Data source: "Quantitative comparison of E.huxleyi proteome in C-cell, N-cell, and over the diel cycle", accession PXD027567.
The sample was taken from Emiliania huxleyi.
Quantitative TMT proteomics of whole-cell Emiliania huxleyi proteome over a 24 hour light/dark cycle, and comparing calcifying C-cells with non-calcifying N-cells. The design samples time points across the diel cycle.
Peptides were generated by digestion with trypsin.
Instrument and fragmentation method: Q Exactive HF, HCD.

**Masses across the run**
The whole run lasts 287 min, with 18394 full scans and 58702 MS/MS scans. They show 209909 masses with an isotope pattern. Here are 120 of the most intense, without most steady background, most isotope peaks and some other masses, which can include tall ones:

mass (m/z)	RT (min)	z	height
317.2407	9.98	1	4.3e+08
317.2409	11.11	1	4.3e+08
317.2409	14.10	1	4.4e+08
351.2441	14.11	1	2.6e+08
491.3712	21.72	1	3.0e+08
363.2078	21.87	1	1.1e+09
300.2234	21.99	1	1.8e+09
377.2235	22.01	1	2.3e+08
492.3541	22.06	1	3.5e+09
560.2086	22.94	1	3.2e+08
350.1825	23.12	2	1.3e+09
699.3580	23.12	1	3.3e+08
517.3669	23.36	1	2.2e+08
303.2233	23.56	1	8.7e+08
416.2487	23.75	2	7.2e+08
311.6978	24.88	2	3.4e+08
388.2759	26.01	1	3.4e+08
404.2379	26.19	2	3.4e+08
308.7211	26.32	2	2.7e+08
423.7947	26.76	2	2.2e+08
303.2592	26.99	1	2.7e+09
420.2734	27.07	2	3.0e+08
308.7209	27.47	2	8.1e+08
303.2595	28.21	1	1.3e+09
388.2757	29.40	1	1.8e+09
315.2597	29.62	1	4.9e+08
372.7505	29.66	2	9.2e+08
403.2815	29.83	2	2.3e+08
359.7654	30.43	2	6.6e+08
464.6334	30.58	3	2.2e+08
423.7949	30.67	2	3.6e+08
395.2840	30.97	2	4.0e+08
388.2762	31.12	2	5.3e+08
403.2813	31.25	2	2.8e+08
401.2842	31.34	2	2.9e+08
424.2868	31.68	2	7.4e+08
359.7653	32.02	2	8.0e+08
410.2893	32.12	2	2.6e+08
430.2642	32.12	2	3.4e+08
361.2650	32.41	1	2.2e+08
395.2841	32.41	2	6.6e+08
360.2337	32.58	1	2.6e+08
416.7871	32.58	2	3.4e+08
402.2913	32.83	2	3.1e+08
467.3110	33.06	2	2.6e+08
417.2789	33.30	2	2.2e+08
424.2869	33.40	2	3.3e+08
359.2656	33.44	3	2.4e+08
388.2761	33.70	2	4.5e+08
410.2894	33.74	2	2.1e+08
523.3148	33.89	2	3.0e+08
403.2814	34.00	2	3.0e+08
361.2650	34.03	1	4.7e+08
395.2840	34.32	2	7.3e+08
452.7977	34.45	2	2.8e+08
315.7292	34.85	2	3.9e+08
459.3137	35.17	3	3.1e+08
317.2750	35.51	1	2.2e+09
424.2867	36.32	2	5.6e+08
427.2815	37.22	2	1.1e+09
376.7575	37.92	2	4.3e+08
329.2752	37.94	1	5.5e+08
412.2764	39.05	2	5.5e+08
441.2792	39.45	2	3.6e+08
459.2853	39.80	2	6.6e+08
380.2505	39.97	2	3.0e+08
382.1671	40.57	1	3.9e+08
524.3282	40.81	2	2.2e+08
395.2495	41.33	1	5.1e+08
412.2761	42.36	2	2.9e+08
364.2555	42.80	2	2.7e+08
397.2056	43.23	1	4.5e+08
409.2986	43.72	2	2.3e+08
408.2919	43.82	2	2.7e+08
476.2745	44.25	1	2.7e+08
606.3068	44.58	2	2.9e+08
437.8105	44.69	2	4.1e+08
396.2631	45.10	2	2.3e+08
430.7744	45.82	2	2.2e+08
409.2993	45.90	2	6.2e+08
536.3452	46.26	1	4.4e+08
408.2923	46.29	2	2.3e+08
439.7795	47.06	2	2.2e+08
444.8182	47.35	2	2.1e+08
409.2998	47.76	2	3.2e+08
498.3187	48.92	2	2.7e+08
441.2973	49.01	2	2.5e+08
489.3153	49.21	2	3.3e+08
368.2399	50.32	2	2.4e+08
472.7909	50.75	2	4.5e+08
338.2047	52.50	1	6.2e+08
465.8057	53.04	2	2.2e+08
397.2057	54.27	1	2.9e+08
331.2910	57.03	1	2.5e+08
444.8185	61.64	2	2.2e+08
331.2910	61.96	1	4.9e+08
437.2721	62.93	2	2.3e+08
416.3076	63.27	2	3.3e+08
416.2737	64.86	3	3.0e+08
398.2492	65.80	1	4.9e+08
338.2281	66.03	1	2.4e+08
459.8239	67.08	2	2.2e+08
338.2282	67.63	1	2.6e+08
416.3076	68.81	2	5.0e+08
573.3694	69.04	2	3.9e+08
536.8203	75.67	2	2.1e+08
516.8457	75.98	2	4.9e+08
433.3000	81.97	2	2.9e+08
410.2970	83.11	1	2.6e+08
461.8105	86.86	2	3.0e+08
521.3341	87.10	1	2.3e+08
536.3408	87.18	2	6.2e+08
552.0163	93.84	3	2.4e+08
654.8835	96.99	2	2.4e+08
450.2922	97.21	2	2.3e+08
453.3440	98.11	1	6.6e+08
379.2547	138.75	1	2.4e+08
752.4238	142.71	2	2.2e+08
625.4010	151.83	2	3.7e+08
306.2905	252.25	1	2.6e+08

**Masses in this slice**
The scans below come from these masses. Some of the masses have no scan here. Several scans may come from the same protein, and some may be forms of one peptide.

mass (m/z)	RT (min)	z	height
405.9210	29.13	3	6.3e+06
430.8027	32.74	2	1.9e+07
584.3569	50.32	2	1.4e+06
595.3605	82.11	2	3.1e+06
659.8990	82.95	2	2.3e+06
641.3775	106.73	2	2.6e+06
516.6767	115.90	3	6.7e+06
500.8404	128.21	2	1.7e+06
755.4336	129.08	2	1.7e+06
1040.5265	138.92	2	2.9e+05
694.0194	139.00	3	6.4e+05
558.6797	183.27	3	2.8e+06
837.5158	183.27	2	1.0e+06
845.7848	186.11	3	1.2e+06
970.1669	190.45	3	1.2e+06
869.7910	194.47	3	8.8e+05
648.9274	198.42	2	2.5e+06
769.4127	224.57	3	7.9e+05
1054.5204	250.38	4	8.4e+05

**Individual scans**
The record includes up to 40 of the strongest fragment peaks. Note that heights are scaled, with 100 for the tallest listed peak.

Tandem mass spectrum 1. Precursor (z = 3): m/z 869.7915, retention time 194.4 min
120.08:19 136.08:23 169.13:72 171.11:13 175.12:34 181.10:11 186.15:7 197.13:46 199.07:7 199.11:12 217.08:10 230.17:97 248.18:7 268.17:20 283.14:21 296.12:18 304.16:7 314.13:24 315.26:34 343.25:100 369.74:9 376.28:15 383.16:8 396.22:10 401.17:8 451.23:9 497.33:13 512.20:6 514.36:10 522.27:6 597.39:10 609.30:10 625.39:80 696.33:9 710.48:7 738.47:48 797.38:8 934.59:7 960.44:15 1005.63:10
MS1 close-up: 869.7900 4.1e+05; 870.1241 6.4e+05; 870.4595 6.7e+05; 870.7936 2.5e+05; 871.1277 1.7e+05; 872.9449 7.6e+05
Annotation: 120.08 -> imm F, 136.08 -> imm Y, 169.13 -> int PV-CO, 171.11 -> int VA, 175.12 -> y1, 181.10 -> int PT-H2O, 197.13 -> int PV, 199.07 -> int TD-H2O, 199.11 -> int PT, 217.08 -> int TD, 230.17 -> tag ion, 268.17 -> int PVA, 283.14 -> int PGQ, 296.12 -> int PTD-H2O, 304.16 -> y2, 314.13 -> int PTD, 315.26 -> a1, 343.25 -> b1, 396.22 -> int PGQL, 401.17 -> int PTDS, 451.23 -> y3, 497.33 -> b3, 522.27 -> y4, 597.39 -> a4, 609.30 -> y5, 625.39 -> b4, 696.33 -> y6, 710.48 -> a5, 738.47 -> b5, 797.38 -> y7, 934.59 -> b7, 960.44 -> y8, 1005.63 -> b8
Interpretation: (+229.16)-IPGQLPVAPTDSEIYTSSAFER (99%)

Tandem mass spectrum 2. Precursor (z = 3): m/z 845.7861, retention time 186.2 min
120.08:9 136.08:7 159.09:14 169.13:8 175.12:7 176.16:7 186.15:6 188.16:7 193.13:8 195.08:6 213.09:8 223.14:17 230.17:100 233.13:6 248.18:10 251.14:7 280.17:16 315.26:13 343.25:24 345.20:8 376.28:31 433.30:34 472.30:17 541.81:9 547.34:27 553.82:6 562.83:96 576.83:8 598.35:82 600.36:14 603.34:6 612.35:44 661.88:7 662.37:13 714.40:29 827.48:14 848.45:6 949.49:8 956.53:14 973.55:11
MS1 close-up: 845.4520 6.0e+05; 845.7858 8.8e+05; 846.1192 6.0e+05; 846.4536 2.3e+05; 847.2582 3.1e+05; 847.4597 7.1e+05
Annotation: no assignments
Interpretation: unidentified

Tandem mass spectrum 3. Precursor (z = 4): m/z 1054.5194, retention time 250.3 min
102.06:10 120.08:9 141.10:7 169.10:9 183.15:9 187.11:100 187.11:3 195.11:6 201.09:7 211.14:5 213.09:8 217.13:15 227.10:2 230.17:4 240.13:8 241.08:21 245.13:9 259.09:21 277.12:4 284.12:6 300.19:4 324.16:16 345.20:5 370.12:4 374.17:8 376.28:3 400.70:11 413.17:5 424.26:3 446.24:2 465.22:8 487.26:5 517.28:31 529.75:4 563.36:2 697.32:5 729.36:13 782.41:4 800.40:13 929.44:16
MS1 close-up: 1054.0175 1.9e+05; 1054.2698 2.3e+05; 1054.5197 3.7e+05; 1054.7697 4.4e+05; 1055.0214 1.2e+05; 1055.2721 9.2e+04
Annotation: 102.06 -> imm E, 120.08 -> imm F, 169.10 -> y2-H2O, 183.15 -> int LP-CO, 187.11 -> y2, 195.11 -> int PP, 201.09 -> int AE, 211.14 -> int LP, 213.09 -> int PD, 217.13 -> int PF-CO, 227.10 -> int EP, 230.17 -> tag ion, 240.13 -> int PAA, 241.08 -> int EE-H2O, 245.13 -> int PF, 259.09 -> int EE, 277.12 -> int FE, 284.12 -> int APD, 300.19 -> y3, 324.16 -> int PPE, 345.20 -> b1, 374.17 -> int EPF, 413.17 -> int PDAE, 424.26 -> int PAALA, 446.24 -> b2, 487.26 -> int PFEL, 517.28 -> b3, 563.36 -> int PLPAAL, 697.32 -> int PPEPFE, 729.36 -> b5, 800.40 -> b6, 929.44 -> b7
Interpretation: (+229.16)-DTAPDAEEELLPLPAALAAASEGAEEEEPAPPEPFELPA selected as M+2 (60%); else something unlisted (40%)

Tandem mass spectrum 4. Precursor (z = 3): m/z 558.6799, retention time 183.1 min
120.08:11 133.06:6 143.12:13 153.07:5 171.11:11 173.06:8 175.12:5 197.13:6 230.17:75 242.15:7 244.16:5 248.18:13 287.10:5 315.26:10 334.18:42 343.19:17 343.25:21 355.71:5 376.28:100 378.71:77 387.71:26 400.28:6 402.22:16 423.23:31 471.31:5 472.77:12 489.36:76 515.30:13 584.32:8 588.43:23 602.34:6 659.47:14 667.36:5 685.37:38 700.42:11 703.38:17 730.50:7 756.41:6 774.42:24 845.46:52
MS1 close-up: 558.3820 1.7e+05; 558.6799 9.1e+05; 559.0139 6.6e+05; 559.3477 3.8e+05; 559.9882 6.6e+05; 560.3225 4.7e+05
Annotation: 143.12 -> int AV-CO, 171.11 -> int AV, 230.17 -> tag ion, 242.15 -> int AAV, 376.28 -> y1, 402.22 -> b2, 489.36 -> y2, 515.30 -> b3, 584.32 -> b4-H2O, 588.43 -> y3, 602.34 -> b4, 659.47 -> y4, 685.37 -> b5-H2O, 703.38 -> b5, 730.50 -> y5, 756.41 -> b6-H2O, 774.42 -> b6, 845.46 -> b7
Interpretation: (+229.16)-GDISTAAVAAVLK(+229.16) (99%)

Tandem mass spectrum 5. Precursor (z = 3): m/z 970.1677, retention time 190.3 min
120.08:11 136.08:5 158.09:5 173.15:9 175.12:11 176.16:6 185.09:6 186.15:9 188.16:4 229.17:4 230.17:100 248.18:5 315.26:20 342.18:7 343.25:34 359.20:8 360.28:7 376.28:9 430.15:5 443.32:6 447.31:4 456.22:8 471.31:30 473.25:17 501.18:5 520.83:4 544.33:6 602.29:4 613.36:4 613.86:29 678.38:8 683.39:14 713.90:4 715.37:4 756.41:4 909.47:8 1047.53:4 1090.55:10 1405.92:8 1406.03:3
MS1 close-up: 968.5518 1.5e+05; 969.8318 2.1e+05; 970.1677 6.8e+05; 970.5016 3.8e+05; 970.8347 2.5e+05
Annotation: 120.08 -> imm F, 158.09 -> y1-NH3, 175.12 -> y1, 185.09 -> int PS, 230.17 -> tag ion, 315.26 -> a1, 342.18 -> y3-NH3, 343.25 -> b1, 359.20 -> y3, 443.32 -> a2, 456.22 -> y4-NH3, 471.31 -> b2, 473.25 -> y4, 520.83 -> b5^2, 544.33 -> int DK(+229.16)A, 602.29 -> y5, 613.86 -> b7^2, 678.38 -> b8^2, 683.39 -> b4, 713.90 -> b9^2, 715.37 -> y6, 756.41 -> int PDK(+229.16)AD, 909.47 -> b12^2, 1047.53 -> b14^2, 1090.55 -> y9
Interpretation: (+229.16)-LQPDK(+229.16)ADEAEFDFEVLENPSR selected as M+1 (99%)

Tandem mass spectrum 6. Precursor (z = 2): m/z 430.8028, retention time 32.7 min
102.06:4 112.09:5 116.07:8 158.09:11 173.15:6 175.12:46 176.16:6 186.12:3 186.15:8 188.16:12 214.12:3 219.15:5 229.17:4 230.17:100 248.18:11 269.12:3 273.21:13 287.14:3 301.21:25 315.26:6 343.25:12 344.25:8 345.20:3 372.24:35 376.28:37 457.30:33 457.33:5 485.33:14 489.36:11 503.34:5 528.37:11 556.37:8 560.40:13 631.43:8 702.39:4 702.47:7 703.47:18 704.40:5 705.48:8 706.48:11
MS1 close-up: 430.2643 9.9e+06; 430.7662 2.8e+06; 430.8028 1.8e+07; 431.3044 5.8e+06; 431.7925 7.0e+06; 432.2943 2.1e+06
Annotation: no assignments
Interpretation: no peptide assigned

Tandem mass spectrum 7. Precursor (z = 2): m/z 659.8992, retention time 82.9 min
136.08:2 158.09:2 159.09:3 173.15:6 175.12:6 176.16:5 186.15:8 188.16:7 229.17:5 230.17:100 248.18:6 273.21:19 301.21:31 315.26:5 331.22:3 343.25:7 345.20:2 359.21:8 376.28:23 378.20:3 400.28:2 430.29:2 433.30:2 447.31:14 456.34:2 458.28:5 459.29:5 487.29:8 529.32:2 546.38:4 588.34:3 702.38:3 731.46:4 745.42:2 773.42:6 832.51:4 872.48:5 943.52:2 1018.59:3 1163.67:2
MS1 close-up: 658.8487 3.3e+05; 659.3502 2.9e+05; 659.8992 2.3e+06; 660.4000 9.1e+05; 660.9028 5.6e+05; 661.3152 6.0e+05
Annotation: 159.09 -> imm W, 230.17 -> tag ion, 273.21 -> a1, 301.21 -> b1, 376.28 -> y1, 430.29 -> y2-NH3, 447.31 -> y2, 459.29 -> a2, 487.29 -> b2, 546.38 -> y3, 588.34 -> b3, 702.38 -> b5, 731.46 -> y6, 745.42 -> a6, 773.42 -> b6, 832.51 -> y7, 872.48 -> b7, 943.52 -> b8, 1018.59 -> y8
Interpretation: (+229.16)-AWTGGAVAK(+229.16) (99%)

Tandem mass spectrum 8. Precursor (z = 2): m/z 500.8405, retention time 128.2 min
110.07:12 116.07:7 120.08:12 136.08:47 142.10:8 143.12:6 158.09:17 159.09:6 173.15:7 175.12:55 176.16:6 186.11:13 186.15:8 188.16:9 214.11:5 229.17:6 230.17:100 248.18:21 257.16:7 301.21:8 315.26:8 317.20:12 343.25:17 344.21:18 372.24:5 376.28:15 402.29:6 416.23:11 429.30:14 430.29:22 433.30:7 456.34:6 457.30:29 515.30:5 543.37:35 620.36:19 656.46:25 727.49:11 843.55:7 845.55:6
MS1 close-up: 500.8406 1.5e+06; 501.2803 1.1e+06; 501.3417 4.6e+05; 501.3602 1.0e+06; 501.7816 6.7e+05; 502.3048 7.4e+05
Annotation: 158.09 -> y1-NH3, 175.12 -> y1, 230.17 -> tag ion, 257.16 -> y2-NH3, 317.20 -> b1, 402.29 -> a2, 430.29 -> b2, 543.37 -> b3, 656.46 -> b4, 727.49 -> b5
Interpretation: (+229.16)-SLLLAVR (85%); else something unlisted (15%)

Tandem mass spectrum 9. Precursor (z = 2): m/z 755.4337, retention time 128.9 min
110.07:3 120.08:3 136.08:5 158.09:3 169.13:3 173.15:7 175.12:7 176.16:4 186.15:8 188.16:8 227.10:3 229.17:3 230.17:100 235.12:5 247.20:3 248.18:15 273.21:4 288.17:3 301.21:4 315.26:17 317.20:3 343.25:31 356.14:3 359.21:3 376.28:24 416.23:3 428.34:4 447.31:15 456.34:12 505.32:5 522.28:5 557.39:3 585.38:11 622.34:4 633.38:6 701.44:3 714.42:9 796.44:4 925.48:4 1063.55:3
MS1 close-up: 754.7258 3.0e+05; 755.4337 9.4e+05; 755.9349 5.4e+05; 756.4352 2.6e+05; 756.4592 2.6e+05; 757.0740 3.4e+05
Annotation: 136.08 -> imm Y, 230.17 -> tag ion, 315.26 -> a1, 343.25 -> b1, 376.28 -> y1, 428.34 -> a2, 447.31 -> y2, 456.34 -> b2, 557.39 -> a3, 585.38 -> b3, 633.38 -> y4, 714.42 -> b4, 796.44 -> y5, 925.48 -> y6, 1063.55 -> b7
Interpretation: (+229.16)-LLEEYGEAK(+229.16) (99%)

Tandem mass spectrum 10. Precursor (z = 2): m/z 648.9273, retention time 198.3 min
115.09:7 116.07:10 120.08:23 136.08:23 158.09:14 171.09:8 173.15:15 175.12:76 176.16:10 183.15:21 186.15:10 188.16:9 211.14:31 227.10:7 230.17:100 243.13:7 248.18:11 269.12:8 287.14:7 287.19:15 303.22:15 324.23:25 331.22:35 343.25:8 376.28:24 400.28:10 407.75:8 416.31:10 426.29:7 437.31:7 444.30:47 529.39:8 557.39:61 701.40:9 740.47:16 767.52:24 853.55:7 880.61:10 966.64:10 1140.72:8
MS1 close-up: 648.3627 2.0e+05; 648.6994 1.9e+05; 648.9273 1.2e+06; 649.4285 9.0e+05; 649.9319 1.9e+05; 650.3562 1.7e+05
Annotation: 158.09 -> y1-NH3, 175.12 -> y1, 183.15 -> int LP-CO, 211.14 -> int LP, 230.17 -> tag ion, 243.13 -> int IE, 287.14 -> y2-NH3, 303.22 -> a1, 324.23 -> int LLP, 331.22 -> b1, 416.31 -> a2, 426.29 -> b2-H2O, 437.31 -> int LLPL, 444.30 -> b2, 529.39 -> a3, 557.39 -> b3, 740.47 -> y6, 767.52 -> b5, 853.55 -> y7, 880.61 -> b6, 966.64 -> y8
Interpretation: (+229.16)-TLLPLIIER (95%)

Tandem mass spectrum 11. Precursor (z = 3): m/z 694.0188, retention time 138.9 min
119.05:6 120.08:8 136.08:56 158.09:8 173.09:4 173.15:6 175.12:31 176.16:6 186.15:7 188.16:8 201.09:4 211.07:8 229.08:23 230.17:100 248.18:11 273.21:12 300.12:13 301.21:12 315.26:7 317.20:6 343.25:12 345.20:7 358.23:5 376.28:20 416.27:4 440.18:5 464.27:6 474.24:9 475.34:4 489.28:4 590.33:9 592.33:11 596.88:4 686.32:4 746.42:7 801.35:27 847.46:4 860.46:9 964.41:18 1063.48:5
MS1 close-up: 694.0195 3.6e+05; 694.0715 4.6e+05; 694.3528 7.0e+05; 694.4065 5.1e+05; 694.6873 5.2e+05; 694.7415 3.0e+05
Annotation: 136.08 -> imm Y, 158.09 -> y1-NH3, 175.12 -> y1, 230.17 -> tag ion, 317.20 -> a1, 345.20 -> b1, 474.24 -> b2, 489.28 -> y4, 590.33 -> y5, 686.32 -> b4, 746.42 -> y7, 801.35 -> b5, 847.46 -> y8, 964.41 -> b6, 1063.48 -> b7
Interpretation: (+229.16)-DEPDDYVVATGVTNTVR (99%)

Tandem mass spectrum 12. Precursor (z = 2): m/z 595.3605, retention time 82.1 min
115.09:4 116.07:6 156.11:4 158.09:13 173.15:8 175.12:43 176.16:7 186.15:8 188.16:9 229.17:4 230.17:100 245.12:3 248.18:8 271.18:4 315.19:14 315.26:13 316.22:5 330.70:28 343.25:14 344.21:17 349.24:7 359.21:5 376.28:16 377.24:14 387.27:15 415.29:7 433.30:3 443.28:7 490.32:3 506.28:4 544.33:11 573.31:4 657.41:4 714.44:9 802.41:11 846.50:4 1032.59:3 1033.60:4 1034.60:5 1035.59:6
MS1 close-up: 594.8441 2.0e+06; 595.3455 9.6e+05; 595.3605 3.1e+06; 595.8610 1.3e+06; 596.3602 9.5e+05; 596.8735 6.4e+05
Annotation: 158.09 -> y1-NH3, 175.12 -> y1, 230.17 -> tag ion, 245.12 -> y2-NH3, 315.19 -> y6-NH3^2, 316.22 -> a1, 344.21 -> b1, 415.29 -> a2, 443.28 -> b2, 544.33 -> b3, 657.41 -> b4, 714.44 -> b5, 846.50 -> y8
Interpretation: (+229.16)-NVTIGLTSR (99%)

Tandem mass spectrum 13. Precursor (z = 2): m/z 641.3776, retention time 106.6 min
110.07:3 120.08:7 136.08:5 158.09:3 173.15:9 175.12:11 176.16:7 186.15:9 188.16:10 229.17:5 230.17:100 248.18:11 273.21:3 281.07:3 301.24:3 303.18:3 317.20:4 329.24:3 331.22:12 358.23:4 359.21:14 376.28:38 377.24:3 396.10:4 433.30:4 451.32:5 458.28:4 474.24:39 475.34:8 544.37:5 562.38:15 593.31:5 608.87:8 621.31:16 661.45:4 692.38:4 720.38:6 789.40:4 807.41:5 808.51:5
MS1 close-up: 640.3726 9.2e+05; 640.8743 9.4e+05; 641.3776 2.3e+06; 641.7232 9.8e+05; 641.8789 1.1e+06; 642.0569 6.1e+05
Annotation: 120.08 -> imm F, 230.17 -> tag ion, 331.22 -> a1, 359.21 -> b1, 376.28 -> y1, 474.24 -> b2, 475.34 -> y2, 544.37 -> y3-H2O, 562.38 -> y3, 593.31 -> a3, 621.31 -> b3, 661.45 -> y4, 692.38 -> a4, 720.38 -> b4, 789.40 -> b5-H2O, 807.41 -> b5, 808.51 -> y5
Interpretation: (+229.16)-EDFVSVK(+229.16) (99%)

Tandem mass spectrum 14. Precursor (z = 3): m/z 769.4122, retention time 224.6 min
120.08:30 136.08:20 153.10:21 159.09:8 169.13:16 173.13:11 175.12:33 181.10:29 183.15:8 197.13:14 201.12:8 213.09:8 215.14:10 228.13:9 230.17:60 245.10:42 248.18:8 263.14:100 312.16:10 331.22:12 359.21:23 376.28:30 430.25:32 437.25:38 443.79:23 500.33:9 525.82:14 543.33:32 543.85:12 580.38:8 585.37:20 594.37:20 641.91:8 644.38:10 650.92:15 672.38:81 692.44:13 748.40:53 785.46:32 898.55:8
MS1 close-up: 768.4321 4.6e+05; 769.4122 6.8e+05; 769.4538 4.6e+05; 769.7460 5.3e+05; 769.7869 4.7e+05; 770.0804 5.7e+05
Annotation: 136.08 -> imm Y, 175.12 -> y1, 230.17 -> tag ion, 312.16 -> int DPV, 331.22 -> a1, 359.21 -> b1, 430.25 -> b2, 437.25 -> y3, 543.33 -> b3, 644.38 -> a4, 672.38 -> b4, 748.40 -> y6, 785.46 -> b5, 898.55 -> b6
Interpretation: (+229.16)-EALELLTPM(+15.99)LSDPVDYVR (99%)

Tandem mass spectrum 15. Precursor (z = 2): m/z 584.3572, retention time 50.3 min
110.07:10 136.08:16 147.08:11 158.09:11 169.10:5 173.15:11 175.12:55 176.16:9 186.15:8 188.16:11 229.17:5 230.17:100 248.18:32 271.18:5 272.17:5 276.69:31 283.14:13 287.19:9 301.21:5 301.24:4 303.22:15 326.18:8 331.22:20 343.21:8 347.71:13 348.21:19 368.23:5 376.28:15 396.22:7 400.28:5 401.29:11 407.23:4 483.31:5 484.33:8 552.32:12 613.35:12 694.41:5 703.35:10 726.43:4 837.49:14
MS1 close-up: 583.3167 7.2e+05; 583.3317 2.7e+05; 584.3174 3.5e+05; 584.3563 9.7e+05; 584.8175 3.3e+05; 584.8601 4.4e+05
Annotation: 158.09 -> y1-NH3, 175.12 -> y1, 230.17 -> tag ion, 283.14 -> int PGQ, 303.22 -> a1, 326.18 -> y3-NH3, 331.22 -> b1, 343.21 -> y3, 396.22 -> int PGQI, 400.28 -> a2, 613.35 -> b4, 726.43 -> b5, 837.49 -> y8
Interpretation: (+229.16)-TPGQIVPAR (99%)

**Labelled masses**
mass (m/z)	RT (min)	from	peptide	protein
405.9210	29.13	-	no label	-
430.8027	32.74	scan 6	no label	-
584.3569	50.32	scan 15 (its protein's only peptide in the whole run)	(+229.16)-TPGQIVPAR	XTP/dITP diphosphatase (A0A7S3U2P1) (rests on one peptide)
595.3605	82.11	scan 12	(+229.16)-NVTIGLTSR	26S proteasome regulatory subunit RPN2 C-terminal domain-containing protein (R1DS27)
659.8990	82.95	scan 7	(+229.16)-AWTGGAVAK(+229.16)	Uncharacterized protein (A0A7S3WNI3)
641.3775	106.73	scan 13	(+229.16)-EDFVSVK(+229.16)	Uncharacterized protein (A0A7S3WNI3)
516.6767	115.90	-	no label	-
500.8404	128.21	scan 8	(+229.16)-SLLLAVR	ER membrane protein complex subunit 2 (R1DVX1)
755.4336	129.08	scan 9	(+229.16)-LLEEYGEAK(+229.16)	ER membrane protein complex subunit 2 (R1DVX1)
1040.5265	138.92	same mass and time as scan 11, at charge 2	(+229.16)-DEPDDYVVATGVTNTVR	GDP-mannose 4,6-dehydratase (A0A6V2TNW2)
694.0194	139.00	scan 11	(+229.16)-DEPDDYVVATGVTNTVR	GDP-mannose 4,6-dehydratase (A0A6V2TNW2)
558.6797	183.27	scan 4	(+229.16)-GDISTAAVAAVLK(+229.16)	26S proteasome regulatory subunit RPN2 C-terminal domain-containing protein (R1DS27)
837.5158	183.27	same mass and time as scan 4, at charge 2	(+229.16)-GDISTAAVAAVLK(+229.16)	26S proteasome regulatory subunit RPN2 C-terminal domain-containing protein (R1DS27)
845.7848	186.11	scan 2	no label	-
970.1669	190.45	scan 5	(+229.16)-LQPDK(+229.16)ADEAEFDFEVLENPSR selected as M+1	26S proteasome regulatory subunit RPN2 C-terminal domain-containing protein (R1DS27)
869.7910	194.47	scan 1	(+229.16)-IPGQLPVAPTDSEIYTSSAFER	Uncharacterized protein (A0A7S3WNI3)
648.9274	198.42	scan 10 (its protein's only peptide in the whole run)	(+229.16)-TLLPLIIER	ycf60 (rests on one peptide)
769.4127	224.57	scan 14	(+229.16)-EALELLTPM(+15.99)LSDPVDYVR	26S proteasome regulatory subunit RPN2 C-terminal domain-containing protein (R1DS27)
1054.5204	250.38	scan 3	(+229.16)-DTAPDAEEELLPLPAALAAASEGAEEEEPAPPEPFELPA selected as M+2 (uncertain)	26S proteasome regulatory subunit RPN2 C-terminal domain-containing protein (R1DS27), if the peptide is right

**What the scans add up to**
- Scans 1, 7 and 13: 3 peptides of Uncharacterized protein (EHUX00137_LOCUS28534, A0A7S3WNI3). These scans cover residues 47-77 and 317-323 of its 397 residues.
- Scans 4, 5, 12 and 14: 4 peptides of 26S proteasome regulatory subunit RPN2 C-terminal domain-containing protein (EMIHUDRAFT_422045, R1DS27). These scans cover residues 657-674, 734-742 and 917-950 of its 1021 residues. Scan 3 may belong here too.
- Scans 8 and 9: 2 peptides of ER membrane protein complex subunit 2 (EMIHUDRAFT_462180, R1DVX1). These scans cover residues 28-34 and 293-301 of its 318 residues.